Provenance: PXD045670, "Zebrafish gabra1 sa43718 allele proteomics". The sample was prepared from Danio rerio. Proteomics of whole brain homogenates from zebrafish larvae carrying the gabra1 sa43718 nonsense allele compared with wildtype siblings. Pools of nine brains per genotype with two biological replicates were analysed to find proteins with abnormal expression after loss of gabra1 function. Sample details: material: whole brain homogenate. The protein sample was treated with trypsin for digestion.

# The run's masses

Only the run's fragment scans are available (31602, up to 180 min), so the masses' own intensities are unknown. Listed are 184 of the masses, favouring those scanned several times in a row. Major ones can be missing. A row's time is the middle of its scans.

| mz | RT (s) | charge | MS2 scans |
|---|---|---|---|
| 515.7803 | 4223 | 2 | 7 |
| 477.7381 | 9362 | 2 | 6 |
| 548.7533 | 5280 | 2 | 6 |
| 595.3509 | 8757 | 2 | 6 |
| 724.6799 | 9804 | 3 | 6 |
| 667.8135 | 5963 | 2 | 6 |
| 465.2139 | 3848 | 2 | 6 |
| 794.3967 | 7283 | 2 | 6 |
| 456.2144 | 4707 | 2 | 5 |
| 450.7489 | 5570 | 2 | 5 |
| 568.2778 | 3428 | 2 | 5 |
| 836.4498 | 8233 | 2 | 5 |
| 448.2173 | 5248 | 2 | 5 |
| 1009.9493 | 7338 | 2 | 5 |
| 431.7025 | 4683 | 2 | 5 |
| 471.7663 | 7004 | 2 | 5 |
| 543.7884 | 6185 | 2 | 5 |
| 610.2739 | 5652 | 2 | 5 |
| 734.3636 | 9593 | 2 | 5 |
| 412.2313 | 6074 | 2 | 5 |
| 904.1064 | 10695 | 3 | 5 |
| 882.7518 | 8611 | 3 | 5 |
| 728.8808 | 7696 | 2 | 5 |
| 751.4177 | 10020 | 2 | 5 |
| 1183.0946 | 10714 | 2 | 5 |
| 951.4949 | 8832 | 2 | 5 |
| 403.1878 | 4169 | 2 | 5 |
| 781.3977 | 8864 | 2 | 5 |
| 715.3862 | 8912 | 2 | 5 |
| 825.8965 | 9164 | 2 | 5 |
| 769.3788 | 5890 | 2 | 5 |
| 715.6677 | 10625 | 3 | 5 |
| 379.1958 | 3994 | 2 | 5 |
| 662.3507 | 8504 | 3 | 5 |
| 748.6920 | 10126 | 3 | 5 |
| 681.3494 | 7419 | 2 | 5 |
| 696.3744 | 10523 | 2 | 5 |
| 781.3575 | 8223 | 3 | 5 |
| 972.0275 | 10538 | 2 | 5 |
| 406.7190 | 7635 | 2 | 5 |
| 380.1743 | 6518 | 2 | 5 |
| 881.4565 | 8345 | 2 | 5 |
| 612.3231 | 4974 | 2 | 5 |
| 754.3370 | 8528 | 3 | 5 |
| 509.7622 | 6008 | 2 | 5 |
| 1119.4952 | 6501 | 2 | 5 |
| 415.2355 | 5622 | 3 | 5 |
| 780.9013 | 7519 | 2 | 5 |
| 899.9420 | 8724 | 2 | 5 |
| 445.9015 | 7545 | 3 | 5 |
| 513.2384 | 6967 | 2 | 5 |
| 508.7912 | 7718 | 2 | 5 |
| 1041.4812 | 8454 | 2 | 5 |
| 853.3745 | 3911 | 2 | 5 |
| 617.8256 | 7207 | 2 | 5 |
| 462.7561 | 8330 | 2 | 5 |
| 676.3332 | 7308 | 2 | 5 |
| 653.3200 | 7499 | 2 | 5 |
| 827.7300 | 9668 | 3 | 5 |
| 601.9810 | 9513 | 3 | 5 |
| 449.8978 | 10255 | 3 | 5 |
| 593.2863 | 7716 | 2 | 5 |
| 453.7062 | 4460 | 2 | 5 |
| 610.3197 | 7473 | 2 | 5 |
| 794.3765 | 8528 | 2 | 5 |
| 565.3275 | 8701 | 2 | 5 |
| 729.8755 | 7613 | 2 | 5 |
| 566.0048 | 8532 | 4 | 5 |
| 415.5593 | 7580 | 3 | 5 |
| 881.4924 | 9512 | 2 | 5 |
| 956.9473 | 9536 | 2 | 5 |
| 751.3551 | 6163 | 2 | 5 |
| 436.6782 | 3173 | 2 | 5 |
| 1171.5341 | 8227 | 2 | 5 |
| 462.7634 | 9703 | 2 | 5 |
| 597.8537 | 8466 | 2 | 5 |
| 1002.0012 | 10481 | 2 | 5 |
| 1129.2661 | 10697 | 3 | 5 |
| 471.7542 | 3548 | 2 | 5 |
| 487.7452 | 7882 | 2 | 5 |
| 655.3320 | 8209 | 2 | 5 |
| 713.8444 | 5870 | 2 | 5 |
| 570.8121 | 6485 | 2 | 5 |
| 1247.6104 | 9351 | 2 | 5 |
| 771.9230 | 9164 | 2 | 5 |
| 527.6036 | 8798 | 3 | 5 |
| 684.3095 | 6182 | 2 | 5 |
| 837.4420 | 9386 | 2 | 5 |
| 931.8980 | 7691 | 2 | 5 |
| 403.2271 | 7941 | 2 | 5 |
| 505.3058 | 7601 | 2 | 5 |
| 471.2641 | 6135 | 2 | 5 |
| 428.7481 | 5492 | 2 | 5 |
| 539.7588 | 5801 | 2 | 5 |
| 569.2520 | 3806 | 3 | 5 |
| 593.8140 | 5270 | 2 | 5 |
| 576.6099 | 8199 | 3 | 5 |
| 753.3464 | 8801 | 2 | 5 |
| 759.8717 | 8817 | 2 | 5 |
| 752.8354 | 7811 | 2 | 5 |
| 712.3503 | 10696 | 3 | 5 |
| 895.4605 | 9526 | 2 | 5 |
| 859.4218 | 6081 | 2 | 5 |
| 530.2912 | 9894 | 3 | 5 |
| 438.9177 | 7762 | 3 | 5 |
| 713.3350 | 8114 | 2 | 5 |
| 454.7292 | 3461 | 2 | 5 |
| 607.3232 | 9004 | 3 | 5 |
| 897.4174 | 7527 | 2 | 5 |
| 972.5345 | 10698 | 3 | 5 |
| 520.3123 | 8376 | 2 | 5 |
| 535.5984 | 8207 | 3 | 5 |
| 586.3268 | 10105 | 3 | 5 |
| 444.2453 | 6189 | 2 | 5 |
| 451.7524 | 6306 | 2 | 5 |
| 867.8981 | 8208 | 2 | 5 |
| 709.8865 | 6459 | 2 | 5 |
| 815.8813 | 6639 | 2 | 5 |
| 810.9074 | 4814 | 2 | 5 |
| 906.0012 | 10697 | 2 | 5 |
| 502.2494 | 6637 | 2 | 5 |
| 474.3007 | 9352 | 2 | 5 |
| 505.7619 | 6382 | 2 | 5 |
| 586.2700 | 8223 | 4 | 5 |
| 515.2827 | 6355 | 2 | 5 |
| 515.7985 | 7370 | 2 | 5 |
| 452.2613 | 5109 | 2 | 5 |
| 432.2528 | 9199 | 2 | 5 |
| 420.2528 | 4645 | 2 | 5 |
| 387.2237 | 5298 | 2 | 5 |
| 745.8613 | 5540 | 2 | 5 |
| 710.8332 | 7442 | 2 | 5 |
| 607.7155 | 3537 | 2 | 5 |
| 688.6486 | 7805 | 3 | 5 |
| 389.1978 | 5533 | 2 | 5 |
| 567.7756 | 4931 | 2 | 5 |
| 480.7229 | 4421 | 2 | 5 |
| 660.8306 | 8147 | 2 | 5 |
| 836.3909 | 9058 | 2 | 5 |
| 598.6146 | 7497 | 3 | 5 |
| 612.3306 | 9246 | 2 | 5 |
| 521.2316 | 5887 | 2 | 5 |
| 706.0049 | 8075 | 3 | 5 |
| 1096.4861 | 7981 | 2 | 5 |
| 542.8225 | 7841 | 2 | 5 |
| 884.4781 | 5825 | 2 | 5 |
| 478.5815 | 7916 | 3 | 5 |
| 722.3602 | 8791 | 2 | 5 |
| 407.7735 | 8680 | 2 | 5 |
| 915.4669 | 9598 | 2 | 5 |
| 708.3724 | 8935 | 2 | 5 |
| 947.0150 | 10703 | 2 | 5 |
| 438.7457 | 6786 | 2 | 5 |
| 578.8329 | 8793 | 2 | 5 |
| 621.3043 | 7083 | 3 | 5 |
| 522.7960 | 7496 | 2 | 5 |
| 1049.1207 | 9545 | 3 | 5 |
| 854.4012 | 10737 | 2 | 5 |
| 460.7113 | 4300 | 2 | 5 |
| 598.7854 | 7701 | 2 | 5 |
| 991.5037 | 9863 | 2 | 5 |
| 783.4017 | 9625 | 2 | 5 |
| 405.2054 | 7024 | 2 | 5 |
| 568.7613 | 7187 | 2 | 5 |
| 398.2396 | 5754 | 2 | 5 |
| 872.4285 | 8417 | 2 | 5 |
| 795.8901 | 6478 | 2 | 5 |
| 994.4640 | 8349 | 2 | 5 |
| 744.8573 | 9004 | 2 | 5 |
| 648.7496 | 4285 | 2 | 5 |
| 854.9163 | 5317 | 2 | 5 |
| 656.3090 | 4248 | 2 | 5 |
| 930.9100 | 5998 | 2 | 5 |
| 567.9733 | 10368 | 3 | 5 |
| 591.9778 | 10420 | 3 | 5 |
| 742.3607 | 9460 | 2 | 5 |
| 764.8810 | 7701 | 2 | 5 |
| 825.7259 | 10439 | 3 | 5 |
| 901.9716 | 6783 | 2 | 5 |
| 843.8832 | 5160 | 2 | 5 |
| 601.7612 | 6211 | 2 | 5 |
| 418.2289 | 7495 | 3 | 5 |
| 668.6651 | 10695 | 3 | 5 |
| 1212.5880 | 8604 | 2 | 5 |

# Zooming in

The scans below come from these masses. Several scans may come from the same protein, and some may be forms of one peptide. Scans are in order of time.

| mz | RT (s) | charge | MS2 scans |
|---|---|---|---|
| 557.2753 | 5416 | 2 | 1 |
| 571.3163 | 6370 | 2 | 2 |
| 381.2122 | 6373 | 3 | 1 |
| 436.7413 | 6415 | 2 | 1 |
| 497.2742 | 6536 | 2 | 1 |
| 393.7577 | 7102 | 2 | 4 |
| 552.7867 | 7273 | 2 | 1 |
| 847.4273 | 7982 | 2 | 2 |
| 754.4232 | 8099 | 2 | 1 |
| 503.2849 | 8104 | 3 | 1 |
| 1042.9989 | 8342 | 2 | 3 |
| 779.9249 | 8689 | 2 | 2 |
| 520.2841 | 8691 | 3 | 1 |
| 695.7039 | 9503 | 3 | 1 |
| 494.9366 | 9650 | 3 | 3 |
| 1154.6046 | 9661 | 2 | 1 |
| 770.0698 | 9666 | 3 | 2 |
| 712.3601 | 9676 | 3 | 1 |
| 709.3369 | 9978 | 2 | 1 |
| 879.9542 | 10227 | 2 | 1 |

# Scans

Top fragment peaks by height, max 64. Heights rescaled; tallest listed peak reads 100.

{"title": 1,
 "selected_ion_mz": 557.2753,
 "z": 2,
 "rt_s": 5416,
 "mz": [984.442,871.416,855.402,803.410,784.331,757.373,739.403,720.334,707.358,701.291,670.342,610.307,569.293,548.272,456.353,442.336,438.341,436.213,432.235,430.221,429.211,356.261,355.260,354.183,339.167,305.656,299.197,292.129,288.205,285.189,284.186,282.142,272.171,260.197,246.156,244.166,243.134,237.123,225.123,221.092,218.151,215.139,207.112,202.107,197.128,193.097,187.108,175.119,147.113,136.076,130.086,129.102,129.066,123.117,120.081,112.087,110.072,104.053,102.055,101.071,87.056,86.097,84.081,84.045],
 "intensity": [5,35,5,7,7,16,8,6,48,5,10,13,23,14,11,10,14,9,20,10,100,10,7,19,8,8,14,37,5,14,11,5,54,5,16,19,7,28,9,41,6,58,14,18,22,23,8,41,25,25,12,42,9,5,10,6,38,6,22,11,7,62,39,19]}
Plausible peptides:
1. EINSTHWAR | secure
Source protein: Titin isoform X1 (ttn.2, A0AC58GHF7)
Peaks accounted for: imm. E-18 = 84.05; imm. L/I = 86.10; imm. N = 87.06; a1 = 102.06; imm. H = 110.07; imm. R-17 = 112.09; y1 = 175.12; a2 = 215.14; b2-18 = 225.12; b2 = 243.13; y2 = 246.16; b3-18 = 339.17; y3 = 432.24; y7(2+) = 436.21; prec-18(2+) = 548.27; y4 = 569.29; y5 = 670.34; y6 = 757.37; y7 = 871.42

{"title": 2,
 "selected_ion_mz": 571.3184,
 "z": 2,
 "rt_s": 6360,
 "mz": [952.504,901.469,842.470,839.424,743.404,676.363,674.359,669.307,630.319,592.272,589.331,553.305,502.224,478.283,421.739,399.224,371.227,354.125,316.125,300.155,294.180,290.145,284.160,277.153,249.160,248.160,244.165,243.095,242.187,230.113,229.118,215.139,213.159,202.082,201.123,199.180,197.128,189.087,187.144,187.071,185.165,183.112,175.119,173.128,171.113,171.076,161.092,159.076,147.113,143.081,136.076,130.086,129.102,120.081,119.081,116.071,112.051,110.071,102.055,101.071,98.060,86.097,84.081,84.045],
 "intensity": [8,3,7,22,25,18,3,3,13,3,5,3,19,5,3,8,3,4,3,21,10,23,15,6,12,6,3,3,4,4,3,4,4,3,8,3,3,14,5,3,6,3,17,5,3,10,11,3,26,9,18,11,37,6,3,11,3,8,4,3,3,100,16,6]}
Plausible peptides:
1. ADLVLKPDDR | probable
Source protein: Titin isoform X1 (ttn.2, A0AC58GHF7)
Peaks accounted for: imm. K-17 = 84.08; imm. L/I = 86.10; a2 = 159.08; y1 = 175.12; b2 = 187.07; y2 = 290.15; b3 = 300.16; a4 = 371.23; b4 = 399.22; y7(2+) = 421.74; y8(2+) = 478.28; y4 = 502.22; y5 = 630.32; y6 = 743.40; y7 = 842.47

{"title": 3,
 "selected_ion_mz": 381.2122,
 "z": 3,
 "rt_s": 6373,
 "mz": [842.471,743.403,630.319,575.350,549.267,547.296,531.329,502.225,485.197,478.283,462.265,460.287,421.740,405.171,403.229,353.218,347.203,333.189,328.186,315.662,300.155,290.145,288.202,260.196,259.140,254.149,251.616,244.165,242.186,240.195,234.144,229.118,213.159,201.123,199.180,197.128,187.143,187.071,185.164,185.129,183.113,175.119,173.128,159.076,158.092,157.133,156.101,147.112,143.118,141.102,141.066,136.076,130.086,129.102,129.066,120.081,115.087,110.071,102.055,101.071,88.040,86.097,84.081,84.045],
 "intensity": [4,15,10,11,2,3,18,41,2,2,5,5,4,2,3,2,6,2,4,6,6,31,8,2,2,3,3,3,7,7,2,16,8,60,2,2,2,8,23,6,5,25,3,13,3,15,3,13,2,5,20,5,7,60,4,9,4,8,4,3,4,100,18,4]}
The same neutral mass as scan 2, in a different charge state and at about the same time. The peaks in common include scan 2's y1, y2, y4, y5, y6, y7, y7(2+) and y8(2+).
Plausible peptides:
1. ADLVLKPDDR | secure
Source protein: Titin isoform X1 (ttn.2, A0AC58GHF7)
Peaks accounted for: imm. K-17 = 84.08; imm. L/I = 86.10; imm. D = 88.04; y1-17 = 158.09; a2 = 159.08; y1 = 175.12; int. LV-28 = 185.16; b2 = 187.07; int. DL-28 = 201.12; int. LV = 213.16; int. DL = 229.12; int. LK = 242.19; y4(2+) = 251.62; y2 = 290.15; b3 = 300.16; y5(2+) = 315.66; int. DLV = 328.19; y3 = 405.17; y7(2+) = 421.74; y8(2+) = 478.28; y4-17 = 485.20; y4 = 502.23; y5 = 630.32; y6 = 743.40; y7 = 842.47

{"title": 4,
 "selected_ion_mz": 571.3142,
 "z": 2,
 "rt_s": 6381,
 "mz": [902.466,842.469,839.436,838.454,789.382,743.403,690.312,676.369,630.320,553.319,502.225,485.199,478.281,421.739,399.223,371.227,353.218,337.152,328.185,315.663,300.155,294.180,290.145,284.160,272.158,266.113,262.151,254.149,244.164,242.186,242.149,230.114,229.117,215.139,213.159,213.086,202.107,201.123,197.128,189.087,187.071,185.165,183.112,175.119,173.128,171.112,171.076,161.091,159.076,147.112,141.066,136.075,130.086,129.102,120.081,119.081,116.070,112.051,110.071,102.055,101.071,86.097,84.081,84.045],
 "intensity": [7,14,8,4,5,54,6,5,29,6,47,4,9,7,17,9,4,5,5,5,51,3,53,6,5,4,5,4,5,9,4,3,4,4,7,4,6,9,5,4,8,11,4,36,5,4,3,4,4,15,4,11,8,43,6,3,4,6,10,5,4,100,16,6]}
The same neutral mass as scan 3, at another charge and at about the same time. Shared peaks include that scan's y2, y4, y5, y5(2+), y6, y7, y7(2+) and y8(2+).
Plausible peptides:
1. ADLVLKPDDR | secure
Source protein: Titin isoform X1 (ttn.2, A0AC58GHF7)
Peaks accounted for: imm. K-17 = 84.08; imm. L/I = 86.10; a2 = 159.08; y1 = 175.12; int. LV-28 = 185.17; b2 = 187.07; int. DL-28 = 201.12; int. PD = 213.09; int. LV = 213.16; int. DL = 229.12; int. LK = 242.19; a3 = 272.16; y2 = 290.15; b3 = 300.16; y5(2+) = 315.66; int. DLV = 328.19; a4 = 371.23; b4 = 399.22; y7(2+) = 421.74; y8(2+) = 478.28; y4-17 = 485.20; y4 = 502.23; y5 = 630.32; y6 = 743.40; y7 = 842.47

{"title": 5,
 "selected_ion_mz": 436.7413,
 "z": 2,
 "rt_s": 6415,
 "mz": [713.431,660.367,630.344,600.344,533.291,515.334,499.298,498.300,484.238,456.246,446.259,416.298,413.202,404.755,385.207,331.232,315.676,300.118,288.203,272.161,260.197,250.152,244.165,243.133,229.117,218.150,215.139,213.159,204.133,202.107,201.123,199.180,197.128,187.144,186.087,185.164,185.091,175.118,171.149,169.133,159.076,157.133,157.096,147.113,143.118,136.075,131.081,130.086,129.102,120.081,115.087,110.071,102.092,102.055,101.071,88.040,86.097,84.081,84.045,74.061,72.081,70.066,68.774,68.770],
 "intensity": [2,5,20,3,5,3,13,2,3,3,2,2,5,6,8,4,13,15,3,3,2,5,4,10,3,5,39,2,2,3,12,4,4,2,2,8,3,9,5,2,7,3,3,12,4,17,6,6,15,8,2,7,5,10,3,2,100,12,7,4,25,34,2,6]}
Plausible peptides:
1. LEPSDIAK | secure
Source protein: Titin isoform X1 (ttn.2, A0AC58GHF7)
Peaks accounted for: imm. P = 70.07; imm. E-18 = 84.05; imm. K-17 = 84.08; imm. L/I = 86.10; imm. D = 88.04; imm. E = 102.06; y1-18 = 129.10; y1-17 = 130.09; y1 = 147.11; int. PS-28 = 157.10; int. PS = 185.09; y2-17 = 201.12; a2 = 215.14; y2 = 218.15; int. DI = 229.12; b2 = 243.13; int. PSD = 300.12; y6(2+) = 315.68; y3 = 331.23; int. PSDI = 413.20; y4 = 446.26; int. PSDIA = 484.24; y5 = 533.29; y6 = 630.34

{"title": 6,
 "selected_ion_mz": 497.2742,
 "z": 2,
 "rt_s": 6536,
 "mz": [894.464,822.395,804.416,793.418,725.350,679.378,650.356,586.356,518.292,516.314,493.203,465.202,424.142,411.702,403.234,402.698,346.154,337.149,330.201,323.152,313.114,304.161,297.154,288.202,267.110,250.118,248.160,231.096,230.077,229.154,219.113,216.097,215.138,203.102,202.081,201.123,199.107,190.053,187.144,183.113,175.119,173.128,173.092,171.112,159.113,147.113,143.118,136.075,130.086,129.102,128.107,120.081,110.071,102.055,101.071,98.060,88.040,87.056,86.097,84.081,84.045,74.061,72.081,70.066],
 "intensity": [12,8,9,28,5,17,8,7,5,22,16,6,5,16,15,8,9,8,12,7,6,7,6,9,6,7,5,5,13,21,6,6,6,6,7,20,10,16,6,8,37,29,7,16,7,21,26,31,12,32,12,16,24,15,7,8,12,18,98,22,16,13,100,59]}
Plausible peptides:
1. VTNYIVER | secure
Source protein: Titin isoform X1 (ttn.2, A0AC58GHF7)
Peaks accounted for: imm. V = 72.08; imm. T = 74.06; imm. E-18 = 84.05; imm. L/I = 86.10; imm. N = 87.06; imm. E = 102.06; imm. Y = 136.08; a2 = 173.13; y1 = 175.12; b2-18 = 183.11; b2 = 201.12; int. TN = 216.10; b3-18 = 297.15; y2 = 304.16; y3 = 403.23; y4 = 516.31; y5 = 679.38; y6 = 793.42; y7 = 894.46

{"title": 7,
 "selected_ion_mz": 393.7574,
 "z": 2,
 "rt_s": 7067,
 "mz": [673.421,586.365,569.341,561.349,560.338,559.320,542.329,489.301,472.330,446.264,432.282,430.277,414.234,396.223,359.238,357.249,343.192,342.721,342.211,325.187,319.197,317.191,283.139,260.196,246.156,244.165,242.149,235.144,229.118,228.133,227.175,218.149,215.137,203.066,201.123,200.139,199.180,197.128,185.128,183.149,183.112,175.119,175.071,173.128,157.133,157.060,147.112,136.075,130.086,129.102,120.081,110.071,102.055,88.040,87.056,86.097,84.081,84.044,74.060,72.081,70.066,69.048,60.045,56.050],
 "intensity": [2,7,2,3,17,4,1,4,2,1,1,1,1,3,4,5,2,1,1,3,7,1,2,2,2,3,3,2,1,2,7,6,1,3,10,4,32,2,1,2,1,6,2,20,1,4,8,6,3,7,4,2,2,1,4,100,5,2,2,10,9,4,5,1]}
Plausible peptides:
1. LLAGLTAK | secure
Source protein: Titin isoform X1 (ttn.2, A0AC58GHF7)
Peaks accounted for: imm. T = 74.06; imm. K-17 = 84.08; imm. L/I = 86.10; y1-18 = 129.10; y1-17 = 130.09; y1 = 147.11; int. LA-28 = 157.13; int. LA = 185.13; int. LT-18 = 197.13; a2 = 199.18; y2-18 = 200.14; y2-17 = 201.12; int. LT = 215.14; y2 = 218.15; b2 = 227.18; int. LAG = 242.15; y3 = 319.20; y4 = 432.28; y5 = 489.30; y6-18 = 542.33; y6 = 560.34; y7 = 673.42

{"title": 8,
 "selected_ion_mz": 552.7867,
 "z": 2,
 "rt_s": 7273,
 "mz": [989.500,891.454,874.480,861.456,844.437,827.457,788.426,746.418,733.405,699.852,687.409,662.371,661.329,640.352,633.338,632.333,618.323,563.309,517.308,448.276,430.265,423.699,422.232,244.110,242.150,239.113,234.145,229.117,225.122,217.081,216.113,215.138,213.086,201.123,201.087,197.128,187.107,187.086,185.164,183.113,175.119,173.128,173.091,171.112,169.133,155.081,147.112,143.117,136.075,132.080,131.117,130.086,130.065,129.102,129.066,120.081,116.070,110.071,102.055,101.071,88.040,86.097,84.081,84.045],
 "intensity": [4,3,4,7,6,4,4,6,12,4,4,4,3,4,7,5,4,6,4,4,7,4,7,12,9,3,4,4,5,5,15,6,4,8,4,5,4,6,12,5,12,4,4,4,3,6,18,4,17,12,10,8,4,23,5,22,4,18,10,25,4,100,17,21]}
Plausible peptides:
1. GWQAVDTTVK | secure
Source protein: Titin isoform X1 (ttn.2, A0AC58GHF7)
Peaks accounted for: imm. Q-17 = 84.05; imm. K-17 = 84.08; imm. D = 88.04; imm. Q = 101.07; y1-18 = 129.10; y1-17 = 130.09; y1 = 147.11; a2 = 216.11; b2 = 244.11; y8-18(2+) = 422.23; y4-18 = 430.27; y4 = 448.28; y5 = 563.31; y6 = 662.37; y7 = 733.41; y8-17 = 844.44; y8 = 861.46

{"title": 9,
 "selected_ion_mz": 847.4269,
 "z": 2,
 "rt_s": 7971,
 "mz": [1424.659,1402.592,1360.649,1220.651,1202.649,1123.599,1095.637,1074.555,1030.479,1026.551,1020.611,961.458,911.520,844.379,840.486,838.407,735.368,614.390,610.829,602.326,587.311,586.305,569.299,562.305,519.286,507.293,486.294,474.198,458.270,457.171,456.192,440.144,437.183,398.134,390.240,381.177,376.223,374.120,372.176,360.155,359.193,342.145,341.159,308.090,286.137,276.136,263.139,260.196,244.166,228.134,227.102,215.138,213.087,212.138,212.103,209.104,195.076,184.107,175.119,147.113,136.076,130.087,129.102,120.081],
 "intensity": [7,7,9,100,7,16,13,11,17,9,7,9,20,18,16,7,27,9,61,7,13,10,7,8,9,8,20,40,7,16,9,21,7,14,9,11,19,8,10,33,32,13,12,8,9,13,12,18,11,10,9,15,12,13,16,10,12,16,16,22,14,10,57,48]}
Plausible peptides:
1. NPFDPPDAPEKPEIK | secure
Source protein: Titin isoform X1 (ttn.2, A0AC58GHF7)
Peaks accounted for: imm. F = 120.08; y1-18 = 129.10; y1-17 = 130.09; y1 = 147.11; a2 = 184.11; b2-17 = 195.08; b2 = 212.10; int. DP = 213.09; int. PE = 227.10; y2 = 260.20; b3-18 = 341.16; b3-17 = 342.15; int. PFD = 360.16; int. PPDA = 381.18; b4-18 = 456.19; b4-17 = 457.17; b4 = 474.20; y4 = 486.29; y10(2+) = 562.31; y11(2+) = 610.83; y5 = 614.39; y7 = 840.49; y8 = 911.52; y9 = 1026.55; y10 = 1123.60; y11-18 = 1202.65; y11 = 1220.65

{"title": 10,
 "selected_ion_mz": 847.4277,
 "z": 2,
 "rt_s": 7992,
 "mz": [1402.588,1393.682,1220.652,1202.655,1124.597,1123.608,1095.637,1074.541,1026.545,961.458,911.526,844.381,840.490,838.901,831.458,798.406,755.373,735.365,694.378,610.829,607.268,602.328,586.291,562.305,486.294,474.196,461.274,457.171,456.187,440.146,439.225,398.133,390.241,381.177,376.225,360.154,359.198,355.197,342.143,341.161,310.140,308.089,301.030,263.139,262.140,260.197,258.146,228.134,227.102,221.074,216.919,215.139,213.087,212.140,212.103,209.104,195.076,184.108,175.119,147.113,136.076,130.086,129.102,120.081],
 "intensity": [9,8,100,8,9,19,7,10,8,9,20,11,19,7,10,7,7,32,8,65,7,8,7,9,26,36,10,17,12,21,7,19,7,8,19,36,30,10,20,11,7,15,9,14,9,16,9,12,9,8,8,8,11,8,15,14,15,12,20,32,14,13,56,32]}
The same precursor as scan 9 and at about the same time. Recurring here: scan 9's y4, y7, y8, y9, y10, y10(2+), y11 and y11(2+).
Plausible peptides:
1. NPFDPPDAPEKPEIK | secure
Source protein: Titin isoform X1 (ttn.2, A0AC58GHF7)
Peaks accounted for: imm. F = 120.08; y1-18 = 129.10; y1-17 = 130.09; y1 = 147.11; a2 = 184.11; b2-17 = 195.08; b2 = 212.10; int. DP = 213.09; int. PE = 227.10; int. EK = 258.15; y2 = 260.20; int. DPP = 310.14; b3-18 = 341.16; b3-17 = 342.14; int. PEK = 355.20; int. PFD = 360.15; int. PPDA = 381.18; b4-18 = 456.19; b4-17 = 457.17; b4 = 474.20; y4 = 486.29; y10(2+) = 562.31; int. PPDAPE = 607.27; y11(2+) = 610.83; int. PEKPEI = 694.38; prec-17(2+) = 838.90; y7 = 840.49; y8 = 911.53; y9 = 1026.55; y10 = 1123.61; y11-18 = 1202.66; y11 = 1220.65

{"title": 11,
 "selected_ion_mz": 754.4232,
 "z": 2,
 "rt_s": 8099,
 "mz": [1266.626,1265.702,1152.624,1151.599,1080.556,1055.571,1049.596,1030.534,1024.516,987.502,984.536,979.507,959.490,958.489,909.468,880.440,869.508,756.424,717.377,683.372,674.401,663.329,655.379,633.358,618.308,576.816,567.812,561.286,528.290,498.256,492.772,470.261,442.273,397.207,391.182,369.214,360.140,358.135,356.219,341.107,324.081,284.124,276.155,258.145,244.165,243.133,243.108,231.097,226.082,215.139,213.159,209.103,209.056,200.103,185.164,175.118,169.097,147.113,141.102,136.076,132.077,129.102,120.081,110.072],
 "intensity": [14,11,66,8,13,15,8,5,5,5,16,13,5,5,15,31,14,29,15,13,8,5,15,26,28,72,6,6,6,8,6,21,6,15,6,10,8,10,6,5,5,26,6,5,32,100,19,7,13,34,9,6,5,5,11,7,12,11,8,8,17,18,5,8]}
Plausible peptides:
1. IELPADITGKPEPK | secure
Source protein: Titin isoform X1 (ttn.2, A0AC58GHF7)
Peaks accounted for: y1-18 = 129.10; int. PA-28 = 141.10; y1 = 147.11; int. PA = 169.10; a2 = 215.14; b2 = 243.13; y2 = 244.17; int. PAD = 284.12; b3 = 356.22; int. LPAD = 397.21; y4 = 470.26; y9(2+) = 492.77; int. PADIT = 498.26; y10(2+) = 528.29; y11-18(2+) = 567.81; y11(2+) = 576.82; y12(2+) = 633.36; y6 = 655.38; y7 = 756.42; y8 = 869.51; y9 = 984.54; y10 = 1055.57; y11 = 1152.62; y12 = 1265.70
Probably mixed in: NQDATVYVGGLDEK (2+, m/z 754.87): b2 = 243.11; y2 = 276.16; b3 = 358.14; y3 = 391.18; y5 = 561.29; y6 = 618.31; y7 = 717.38; y8 = 880.44; y9 = 979.51; y10 = 1080.56; y11 = 1151.60; y12 = 1266.63

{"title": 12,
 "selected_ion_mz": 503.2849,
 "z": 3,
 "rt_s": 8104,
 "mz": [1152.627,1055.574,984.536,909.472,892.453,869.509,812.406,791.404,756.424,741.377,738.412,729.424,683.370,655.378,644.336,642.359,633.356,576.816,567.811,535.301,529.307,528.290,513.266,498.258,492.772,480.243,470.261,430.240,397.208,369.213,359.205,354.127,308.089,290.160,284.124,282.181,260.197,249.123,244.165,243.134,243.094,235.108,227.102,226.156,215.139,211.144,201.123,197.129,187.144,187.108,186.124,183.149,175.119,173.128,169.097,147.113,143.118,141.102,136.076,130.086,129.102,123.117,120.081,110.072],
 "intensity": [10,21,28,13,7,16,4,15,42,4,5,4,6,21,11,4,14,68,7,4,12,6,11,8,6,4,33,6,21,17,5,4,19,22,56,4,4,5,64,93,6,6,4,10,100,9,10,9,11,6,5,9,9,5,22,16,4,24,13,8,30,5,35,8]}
Same neutral mass as scan 11, at another charge and at about the same time. Shared peaks include that scan's y8, y9, y9(2+), y10, y10(2+), y11, y11(2+) and y12(2+).
Plausible peptides:
1. IELPADITGKPEPK | secure
Source protein: Titin isoform X1 (ttn.2, A0AC58GHF7)
Peaks accounted for: y1-18 = 129.10; y1-17 = 130.09; int. PA-28 = 141.10; y1 = 147.11; int. PA = 169.10; int. LP-28 = 183.15; int. GK = 186.12; y3(2+) = 187.11; int. LP = 211.14; a2 = 215.14; y2-18 = 226.16; int. PE = 227.10; b2 = 243.13; y2 = 244.17; int. LPA = 282.18; int. PAD = 284.12; int. LPAD = 397.21; y4 = 470.26; y9(2+) = 492.77; int. PADIT = 498.26; y10(2+) = 528.29; y11-18(2+) = 567.81; y11(2+) = 576.82; y12(2+) = 633.36; y6 = 655.38; y7-18 = 738.41; y7 = 756.42; y8 = 869.51; y9 = 984.54; y10 = 1055.57; y11 = 1152.63

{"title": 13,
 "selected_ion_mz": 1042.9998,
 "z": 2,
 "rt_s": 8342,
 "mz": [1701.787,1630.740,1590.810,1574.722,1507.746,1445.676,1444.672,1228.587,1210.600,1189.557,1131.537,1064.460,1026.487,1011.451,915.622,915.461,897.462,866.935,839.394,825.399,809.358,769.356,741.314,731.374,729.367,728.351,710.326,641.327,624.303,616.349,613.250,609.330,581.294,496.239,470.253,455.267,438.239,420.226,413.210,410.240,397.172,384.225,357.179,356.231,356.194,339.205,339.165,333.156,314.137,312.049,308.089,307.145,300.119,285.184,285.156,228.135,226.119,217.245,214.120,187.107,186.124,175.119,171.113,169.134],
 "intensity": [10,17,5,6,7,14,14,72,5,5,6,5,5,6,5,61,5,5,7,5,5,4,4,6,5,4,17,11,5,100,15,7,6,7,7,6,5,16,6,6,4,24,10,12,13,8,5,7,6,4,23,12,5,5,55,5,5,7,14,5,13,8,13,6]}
Plausible peptides:
1. AVNVAGESEPSEPSDPVLC[Carbamidomethyl]K | secure
Source protein: Titin isoform X1 (ttn.2, A0AC58GHF7)
Peaks accounted for: b2 = 171.11; int. VN-28 = 186.12; int. VN = 214.12; int. VAG = 228.14; b3 = 285.16; int. PSD = 300.12; y2 = 307.15; int. SEP = 314.14; a4 = 356.23; int. VAGE = 357.18; b4 = 384.23; int. PSDP = 397.17; y3 = 420.23; b5-17 = 438.24; b5 = 455.27; int. PSDPV = 496.24; int. PSDPVL = 609.33; int. PSEPSD = 613.25; y5 = 616.35; b7-17 = 624.30; b7 = 641.33; b8 = 728.35; y6 = 731.37; b9-18 = 839.39; y8-18 = 897.46; y8 = 915.46; y9-18 = 1026.49; y10 = 1131.54; y11-18 = 1210.60; y11 = 1228.59; y13 = 1444.67; y13 isotope = 1445.68; y15 = 1630.74; y16 = 1701.79

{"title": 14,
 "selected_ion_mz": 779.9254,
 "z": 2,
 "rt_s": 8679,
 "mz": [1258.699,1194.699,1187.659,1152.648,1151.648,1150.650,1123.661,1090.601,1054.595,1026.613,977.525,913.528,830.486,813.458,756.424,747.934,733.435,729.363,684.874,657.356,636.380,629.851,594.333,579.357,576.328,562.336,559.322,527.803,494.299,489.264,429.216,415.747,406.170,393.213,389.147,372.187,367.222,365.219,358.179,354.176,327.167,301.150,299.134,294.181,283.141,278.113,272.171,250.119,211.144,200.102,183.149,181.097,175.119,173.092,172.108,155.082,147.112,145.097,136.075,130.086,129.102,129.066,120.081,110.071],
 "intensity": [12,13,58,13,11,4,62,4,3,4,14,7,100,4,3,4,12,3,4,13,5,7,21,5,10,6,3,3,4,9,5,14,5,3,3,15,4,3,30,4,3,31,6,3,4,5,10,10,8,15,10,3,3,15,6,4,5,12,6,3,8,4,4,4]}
Plausible peptides:
1. TAQAPIM[Oxidation]PPGPPIPR | secure
Source protein: Titin isoform X1 (ttn.2, A0AC58GHF7)
Peaks accounted for: a2 = 145.10; b2-18 = 155.08; int. AQ-28 = 172.11; b2 = 173.09; y1 = 175.12; int. PI-28 = 183.15; int. AQ = 200.10; int. PI = 211.14; y2 = 272.17; b3-18 = 283.14; b3 = 301.15; b4-18 = 354.18; int. PIM[Oxidation] = 358.18; int. GPPI = 365.22; y7(2+) = 367.22; b4 = 372.19; y8(2+) = 415.75; int. APIM[Oxidation] = 429.22; y9(2+) = 489.26; int. PPGPPI = 559.32; y5-17 = 562.34; y5 = 579.36; y11(2+) = 594.33; y12(2+) = 629.85; y6 = 636.38; b7 = 729.36; y7 = 733.44; y8-17 = 813.46; y8 = 830.49; y9-64 = 913.53; y9 = 977.53; y10-64 = 1026.61; y10 = 1090.60; y11-64 = 1123.66; y11 = 1187.66; y12-64 = 1194.70; y12 = 1258.70

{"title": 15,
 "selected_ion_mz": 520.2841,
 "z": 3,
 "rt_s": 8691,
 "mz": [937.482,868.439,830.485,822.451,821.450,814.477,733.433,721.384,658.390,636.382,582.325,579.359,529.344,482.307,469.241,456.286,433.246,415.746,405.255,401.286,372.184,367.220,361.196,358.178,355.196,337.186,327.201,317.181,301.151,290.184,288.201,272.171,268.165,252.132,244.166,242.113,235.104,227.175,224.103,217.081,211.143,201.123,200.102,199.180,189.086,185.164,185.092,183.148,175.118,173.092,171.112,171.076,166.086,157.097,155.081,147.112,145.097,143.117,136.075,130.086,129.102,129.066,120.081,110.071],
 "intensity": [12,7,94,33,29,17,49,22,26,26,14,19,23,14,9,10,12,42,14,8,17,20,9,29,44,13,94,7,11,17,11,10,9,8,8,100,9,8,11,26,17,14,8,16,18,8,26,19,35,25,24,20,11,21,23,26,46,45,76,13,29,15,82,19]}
The same neutral mass as scan 14, at another charge and at about the same time. Shared peaks include that scan's y1, y2, y5, y6, y7, y7(2+), y8 and y8(2+).
Plausible peptides:
1. TAQAPIM[Oxidation]PPGPPIPR | secure
Source protein: Titin isoform X1 (ttn.2, A0AC58GHF7)
Peaks accounted for: a2 = 145.10; b2-18 = 155.08; b2 = 173.09; y1 = 175.12; int. PPG = 252.13; y2 = 272.17; y5(2+) = 290.18; b3 = 301.15; int. PIM[Oxidation] = 358.18; y7(2+) = 367.22; b4 = 372.18; y8(2+) = 415.75; b5 = 469.24; y4 = 482.31; y5 = 579.36; b6 = 582.33; y6 = 636.38; y7 = 733.43; y8 = 830.49

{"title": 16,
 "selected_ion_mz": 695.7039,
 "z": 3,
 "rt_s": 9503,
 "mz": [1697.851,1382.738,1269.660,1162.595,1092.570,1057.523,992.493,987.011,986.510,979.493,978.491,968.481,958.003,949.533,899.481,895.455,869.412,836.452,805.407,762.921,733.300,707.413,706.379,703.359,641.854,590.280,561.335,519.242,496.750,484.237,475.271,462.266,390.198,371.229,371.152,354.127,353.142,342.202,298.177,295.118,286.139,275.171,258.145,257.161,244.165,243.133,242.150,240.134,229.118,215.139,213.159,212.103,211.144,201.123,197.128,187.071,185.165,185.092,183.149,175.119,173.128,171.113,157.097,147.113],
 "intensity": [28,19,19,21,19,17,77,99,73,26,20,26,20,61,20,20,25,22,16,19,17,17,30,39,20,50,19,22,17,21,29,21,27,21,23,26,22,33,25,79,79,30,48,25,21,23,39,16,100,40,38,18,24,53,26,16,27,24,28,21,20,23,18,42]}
Plausible peptides:
1. IGGGEFIELRNPVIAEDQK | secure
Source protein: Titin isoform X1 (ttn.2, A0AC58GHF7)
Peaks accounted for: y1 = 147.11; b2 = 171.11; y2-18 = 257.16; y2-17 = 258.15; y2 = 275.17; y3 = 390.20; y4 = 519.24; y5 = 590.28; y11(2+) = 641.85; y6 = 703.36; y12(2+) = 706.38; y13(2+) = 762.92; y14(2+) = 836.45; y8 = 899.48; y17(2+) = 958.00; y18(2+) = 986.51; y18(2+) isotope = 987.01; b13 = 1382.74

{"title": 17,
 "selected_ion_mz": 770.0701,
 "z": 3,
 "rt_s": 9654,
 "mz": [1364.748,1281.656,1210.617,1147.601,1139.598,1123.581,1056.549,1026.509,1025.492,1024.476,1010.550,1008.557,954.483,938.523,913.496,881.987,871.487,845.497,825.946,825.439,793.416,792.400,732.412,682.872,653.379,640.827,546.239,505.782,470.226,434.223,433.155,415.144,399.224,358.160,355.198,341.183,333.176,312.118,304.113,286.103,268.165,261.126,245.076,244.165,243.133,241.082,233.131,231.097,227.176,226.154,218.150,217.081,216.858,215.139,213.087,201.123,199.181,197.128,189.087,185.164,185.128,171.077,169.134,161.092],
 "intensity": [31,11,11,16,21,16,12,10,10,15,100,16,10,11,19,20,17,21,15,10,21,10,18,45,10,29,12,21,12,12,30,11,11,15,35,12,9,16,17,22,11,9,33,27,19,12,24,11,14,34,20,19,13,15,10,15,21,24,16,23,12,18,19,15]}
Plausible peptides:
1. STDEILAVDPKEPPEIQLDAK | secure
Source protein: Titin isoform X1 (ttn.2, A0AC58GHF7)
Peaks accounted for: a2 = 161.09; b2-18 = 171.08; int. LA = 185.13; b2 = 189.09; int. IL-28 = 199.18; y2-17 = 201.12; int. DP = 213.09; int. EI-28 = 215.14; int. TD = 217.08; y2 = 218.15; int. PK = 226.15; int. IL = 227.18; int. EI = 243.13; int. DE = 245.08; b3-18 = 286.10; b3 = 304.11; y3 = 333.18; int. DPK = 341.18; int. PKE = 355.20; int. DEI = 358.16; int. LAVD = 399.22; b4-18 = 415.14; b4 = 433.16; int. DPKE = 470.23; y9(2+) = 505.78; b5 = 546.24; b12-18(2+) = 640.83; y12(2+) = 682.87; y15(2+) = 825.44; y15(2+) isotope = 825.95; y16(2+) = 881.99; y8 = 913.50; y17(2+) = 938.52; y9 = 1010.55; y10 = 1139.60; y12 = 1364.75
Probably mixed in: EEASDYLELETIK (2+, m/z 770.37): y6 = 732.41; y7 = 845.50; y8 = 1008.56; y9 = 1123.58; y10 = 1210.62; y11 = 1281.66

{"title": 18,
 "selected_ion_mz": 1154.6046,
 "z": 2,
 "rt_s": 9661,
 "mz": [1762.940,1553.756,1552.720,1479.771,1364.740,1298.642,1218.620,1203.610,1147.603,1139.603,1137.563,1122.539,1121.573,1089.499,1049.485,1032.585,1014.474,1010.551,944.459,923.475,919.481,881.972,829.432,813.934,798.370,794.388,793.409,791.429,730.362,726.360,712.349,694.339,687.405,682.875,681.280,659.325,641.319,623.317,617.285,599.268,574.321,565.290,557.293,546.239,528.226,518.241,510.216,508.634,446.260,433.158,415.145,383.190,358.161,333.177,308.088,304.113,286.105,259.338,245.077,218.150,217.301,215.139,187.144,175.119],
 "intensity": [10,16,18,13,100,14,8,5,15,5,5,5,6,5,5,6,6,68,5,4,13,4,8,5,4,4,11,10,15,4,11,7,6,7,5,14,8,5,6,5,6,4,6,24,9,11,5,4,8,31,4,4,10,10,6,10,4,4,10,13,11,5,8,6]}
Same neutral mass as scan 17, at another charge and at about the same time. Recurring here: scan 17's b5, y2, y3, y9, y10, y12, y12(2+) and y16(2+).
Plausible peptides:
1. STDEILAVDPKEPPEIQLDAK | secure
Source protein: Titin isoform X1 (ttn.2, A0AC58GHF7)
Peaks accounted for: y2 = 218.15; int. DE = 245.08; b3-18 = 286.11; b3 = 304.11; y3 = 333.18; int. DEI = 358.16; int. AVDP = 383.19; b4-18 = 415.15; b4 = 433.16; y4 = 446.26; b5-18 = 528.23; b5 = 546.24; y5-17 = 557.29; y5 = 574.32; b6-18 = 641.32; b6 = 659.33; y12(2+) = 682.88; y6 = 687.41; b7-18 = 712.35; b7 = 730.36; b8 = 829.43; y16(2+) = 881.97; b9 = 944.46; y9 = 1010.55; y10-18 = 1121.57; y10 = 1139.60; b12 = 1298.64; y12 = 1364.74; y13 = 1479.77; y16 = 1762.94

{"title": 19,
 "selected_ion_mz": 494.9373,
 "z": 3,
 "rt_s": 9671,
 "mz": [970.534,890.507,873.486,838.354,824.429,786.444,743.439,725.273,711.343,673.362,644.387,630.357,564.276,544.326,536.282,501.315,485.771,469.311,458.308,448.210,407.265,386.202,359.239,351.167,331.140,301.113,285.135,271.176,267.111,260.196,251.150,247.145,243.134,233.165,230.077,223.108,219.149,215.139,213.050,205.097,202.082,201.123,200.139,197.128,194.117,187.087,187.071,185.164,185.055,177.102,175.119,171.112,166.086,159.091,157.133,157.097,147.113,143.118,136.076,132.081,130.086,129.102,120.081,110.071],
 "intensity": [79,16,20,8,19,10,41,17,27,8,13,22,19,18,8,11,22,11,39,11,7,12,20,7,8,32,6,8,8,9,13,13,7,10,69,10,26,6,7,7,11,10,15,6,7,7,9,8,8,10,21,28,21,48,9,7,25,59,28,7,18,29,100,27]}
Plausible peptides:
1. VADNIPSLEHFLK | secure
Source protein: Titin isoform X1 (ttn.2, A0AC58GHF7)
Peaks accounted for: imm. H = 110.07; imm. F = 120.08; y1-18 = 129.10; y1-17 = 130.09; a2 = 143.12; y1 = 147.11; b2 = 171.11; y2 = 260.20; int. ADN = 301.11; y3 = 407.27; y8(2+) = 485.77; y4 = 544.33; int. PSLEH = 564.28; y5 = 673.36; int. PSLEHF = 711.34; y6 = 786.44; y7 = 873.49; y8 = 970.53

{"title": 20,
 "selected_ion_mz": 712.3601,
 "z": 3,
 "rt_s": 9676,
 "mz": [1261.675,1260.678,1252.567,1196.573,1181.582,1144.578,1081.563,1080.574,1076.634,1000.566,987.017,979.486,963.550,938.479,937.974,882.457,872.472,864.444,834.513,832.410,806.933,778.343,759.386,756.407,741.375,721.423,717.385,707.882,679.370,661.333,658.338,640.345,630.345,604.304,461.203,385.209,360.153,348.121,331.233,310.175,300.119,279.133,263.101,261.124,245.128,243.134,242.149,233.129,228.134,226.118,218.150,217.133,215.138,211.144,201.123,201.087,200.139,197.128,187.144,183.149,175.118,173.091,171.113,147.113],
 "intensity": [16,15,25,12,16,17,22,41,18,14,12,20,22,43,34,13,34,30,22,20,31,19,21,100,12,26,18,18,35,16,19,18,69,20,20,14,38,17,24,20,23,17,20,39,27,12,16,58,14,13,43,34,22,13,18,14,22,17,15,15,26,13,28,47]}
Relative to scan 5, this peptide measures about 1262.59 Da heavier. Recurring here: scan 5's y1, y2, y3 and y6.
Plausible peptides:
1. YPFDTPGPPYKLEPSDIAK | secure
Source protein: Titin isoform X1 (ttn.2, A0AC58GHF7)
Peaks accounted for: y1 = 147.11; y2-18 = 200.14; y2-17 = 201.12; int. LE-28 = 215.14; int. PF-28 = 217.13; y2 = 218.15; a2 = 233.13; int. LE = 243.13; int. PF = 245.13; b2 = 261.12; int. FD = 263.10; int. PSD = 300.12; y3 = 331.23; int. PFD = 360.15; int. PFDT = 461.20; y6 = 630.35; int. PGPPYK = 640.35; y12(2+) = 679.37; y13(2+) = 707.88; y7-18 = 741.38; y14(2+) = 756.41; y7 = 759.39; b7 = 778.34; y15(2+) = 806.93; y16(2+) = 864.44; y8 = 872.47; y17(2+) = 937.97; y17(2+) isotope = 938.48; y9 = 1000.57; y11 = 1260.68; y11 isotope = 1261.68

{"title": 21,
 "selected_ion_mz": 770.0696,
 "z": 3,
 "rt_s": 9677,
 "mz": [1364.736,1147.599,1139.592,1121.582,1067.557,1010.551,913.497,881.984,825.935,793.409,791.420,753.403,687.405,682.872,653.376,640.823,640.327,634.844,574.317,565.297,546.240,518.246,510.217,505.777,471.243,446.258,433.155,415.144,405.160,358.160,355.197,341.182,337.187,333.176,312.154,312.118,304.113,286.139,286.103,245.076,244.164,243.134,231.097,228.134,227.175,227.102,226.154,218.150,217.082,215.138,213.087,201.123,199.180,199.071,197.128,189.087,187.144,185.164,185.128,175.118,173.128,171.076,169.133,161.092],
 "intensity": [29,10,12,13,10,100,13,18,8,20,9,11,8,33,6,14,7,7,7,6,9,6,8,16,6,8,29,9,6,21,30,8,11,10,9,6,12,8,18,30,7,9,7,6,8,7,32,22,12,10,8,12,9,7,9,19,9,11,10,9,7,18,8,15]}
Same precursor as scan 17 and at about the same time. Recurring here: that scan's y3, y8, y9, y9(2+), y10, y12, y12(2+) and y16(2+).
Plausible peptides:
1. STDEILAVDPKEPPEIQLDAK | secure
Source protein: Titin isoform X1 (ttn.2, A0AC58GHF7)
Peaks accounted for: a2 = 161.09; b2-18 = 171.08; int. LA = 185.13; b2 = 189.09; int. TD-18 = 199.07; int. IL-28 = 199.18; y2-17 = 201.12; int. DP = 213.09; int. EI-28 = 215.14; int. TD = 217.08; y2 = 218.15; int. PK = 226.15; int. EP = 227.10; int. IL = 227.18; int. EI = 243.13; int. DE = 245.08; b3-18 = 286.10; int. AVD = 286.14; b3 = 304.11; int. VDP = 312.15; y3 = 333.18; int. PKE-18 = 337.19; int. DPK = 341.18; int. PKE = 355.20; int. DEI = 358.16; a4 = 405.16; b4-18 = 415.14; b4 = 433.16; y4 = 446.26; int. DEIL = 471.24; y9(2+) = 505.78; a5 = 518.25; b5 = 546.24; int. PPEIQ = 565.30; y5 = 574.32; b12-18(2+) = 640.82; y12(2+) = 682.87; y6 = 687.41; y16(2+) = 881.98; y8 = 913.50; y9 = 1010.55; y10-18 = 1121.58; y10 = 1139.59; y12 = 1364.74

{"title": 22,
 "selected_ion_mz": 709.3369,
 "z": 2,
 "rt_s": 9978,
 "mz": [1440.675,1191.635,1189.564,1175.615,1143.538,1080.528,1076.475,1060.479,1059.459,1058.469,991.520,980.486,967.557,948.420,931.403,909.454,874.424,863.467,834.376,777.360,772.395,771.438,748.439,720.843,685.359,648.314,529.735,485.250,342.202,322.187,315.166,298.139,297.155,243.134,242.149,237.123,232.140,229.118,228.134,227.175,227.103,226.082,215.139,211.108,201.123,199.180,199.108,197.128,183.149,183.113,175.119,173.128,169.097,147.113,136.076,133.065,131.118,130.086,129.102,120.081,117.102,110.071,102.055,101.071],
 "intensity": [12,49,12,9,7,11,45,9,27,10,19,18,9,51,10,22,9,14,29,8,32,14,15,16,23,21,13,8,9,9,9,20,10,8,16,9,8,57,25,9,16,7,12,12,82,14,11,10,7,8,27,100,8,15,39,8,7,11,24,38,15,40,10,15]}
Plausible peptides:
1. DLIQNGEYYFR | probable
Source protein: Titin isoform X1 (ttn.2, A0AC58GHF7)
Peaks accounted for: imm. Q = 101.07; imm. E = 102.06; imm. F = 120.08; imm. Y = 136.08; y1 = 175.12; int. LI-28 = 199.18; a2 = 201.12; b2-18 = 211.11; int. LI = 227.18; b2 = 229.12; int. IQ = 242.15; y2 = 322.19; b3 = 342.20; y3 = 485.25; y8-18(2+) = 529.74; y4 = 648.31; y5 = 777.36; y6 = 834.38; y7 = 948.42; y8-18 = 1058.47; y8-17 = 1059.46; y8 = 1076.48; y9 = 1189.56
Probably mixed in: SLIDSLHEQGSLLPEAYAHSPQVEGR (4+, m/z 709.11): y2 = 232.14; y6 = 685.36; y7 = 772.40; y8 = 909.45; y9 = 980.49; b10 = 1080.53; y13 = 1440.68

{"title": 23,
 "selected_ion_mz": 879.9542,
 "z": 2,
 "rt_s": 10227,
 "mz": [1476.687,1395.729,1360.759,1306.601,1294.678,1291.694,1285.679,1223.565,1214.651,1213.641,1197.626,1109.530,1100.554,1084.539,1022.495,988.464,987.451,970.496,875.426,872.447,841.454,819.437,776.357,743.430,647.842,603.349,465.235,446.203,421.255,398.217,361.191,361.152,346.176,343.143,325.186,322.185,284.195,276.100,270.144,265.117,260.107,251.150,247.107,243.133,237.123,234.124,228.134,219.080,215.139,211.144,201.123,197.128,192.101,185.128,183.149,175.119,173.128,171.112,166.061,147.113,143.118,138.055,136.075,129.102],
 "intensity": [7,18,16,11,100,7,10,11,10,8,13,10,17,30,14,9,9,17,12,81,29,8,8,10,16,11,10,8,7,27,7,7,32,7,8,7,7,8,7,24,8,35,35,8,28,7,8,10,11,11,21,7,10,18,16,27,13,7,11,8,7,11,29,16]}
Plausible peptides:
1. YTVTPLNEGSLYVFR | secure
Source protein: Titin isoform X1 (ttn.2, A0AC58GHF7)
Peaks accounted for: imm. Y = 136.08; int. TV-28 = 173.13; y1 = 175.12; int. PL-28 = 183.15; int. TV = 201.12; int. PL = 211.14; int. LN = 228.13; a2 = 237.12; b2-18 = 247.11; b2 = 265.12; y2 = 322.19; int. PLN = 325.19; b3-18 = 346.18; y3 = 421.26; b4 = 465.24; y11(2+) = 647.84; y7 = 841.45; y8 = 970.50; y9 = 1084.54; y10 = 1197.63; y11 = 1294.68; y12 = 1395.73

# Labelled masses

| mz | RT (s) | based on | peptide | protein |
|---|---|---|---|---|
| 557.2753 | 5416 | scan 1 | EINSTHWAR | ttn.2 |
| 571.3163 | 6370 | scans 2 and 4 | ADLVLKPDDR | ttn.2 |
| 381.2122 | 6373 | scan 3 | ADLVLKPDDR | ttn.2 |
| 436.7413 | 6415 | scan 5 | LEPSDIAK | ttn.2 |
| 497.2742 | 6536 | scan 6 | VTNYIVER | ttn.2 |
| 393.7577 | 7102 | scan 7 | LLAGLTAK | ttn.2 |
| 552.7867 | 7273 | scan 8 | GWQAVDTTVK | ttn.2 |
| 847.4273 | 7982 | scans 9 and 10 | NPFDPPDAPEKPEIK | ttn.2 |
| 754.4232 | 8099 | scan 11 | IELPADITGKPEPK | ttn.2 |
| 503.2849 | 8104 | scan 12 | IELPADITGKPEPK | ttn.2 |
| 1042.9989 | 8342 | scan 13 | AVNVAGESEPSEPSDPVLC[Carbamidomethyl]K | ttn.2 |
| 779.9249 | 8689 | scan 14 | TAQAPIM[Oxidation]PPGPPIPR | ttn.2 |
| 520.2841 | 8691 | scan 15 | TAQAPIM[Oxidation]PPGPPIPR | ttn.2 |
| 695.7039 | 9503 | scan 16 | IGGGEFIELRNPVIAEDQK | ttn.2 |
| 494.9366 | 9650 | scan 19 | VADNIPSLEHFLK | ttn.2 |
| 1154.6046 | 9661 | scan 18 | STDEILAVDPKEPPEIQLDAK | ttn.2 |
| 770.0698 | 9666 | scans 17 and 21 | STDEILAVDPKEPPEIQLDAK | ttn.2 |
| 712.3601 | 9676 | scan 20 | YPFDTPGPPYKLEPSDIAK | ttn.2 |
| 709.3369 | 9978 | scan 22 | DLIQNGEYYFR | ttn.2 |
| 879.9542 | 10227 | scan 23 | YTVTPLNEGSLYVFR | ttn.2 |

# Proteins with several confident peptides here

- Scans 1, 2, 3, 4, 5, 6, 7, 8, 9, 10, 11, 12, 13, 14, 15, 16, 17, 18, 19, 20, 21, 22 and 23: 16 peptides of Titin isoform X1 (ttn.2, A0AC58GHF7). These scans cover residues 12313-12341, 12346-12359, 12365-12374, 12453-12460, 12516-12534, 12671-12683, 12697-12716, 12767-12776, 12780-12794, 13182-13192, 13199-13217, 13591-13605, 13635-13643 and 13688-13702 of its 31820 residues.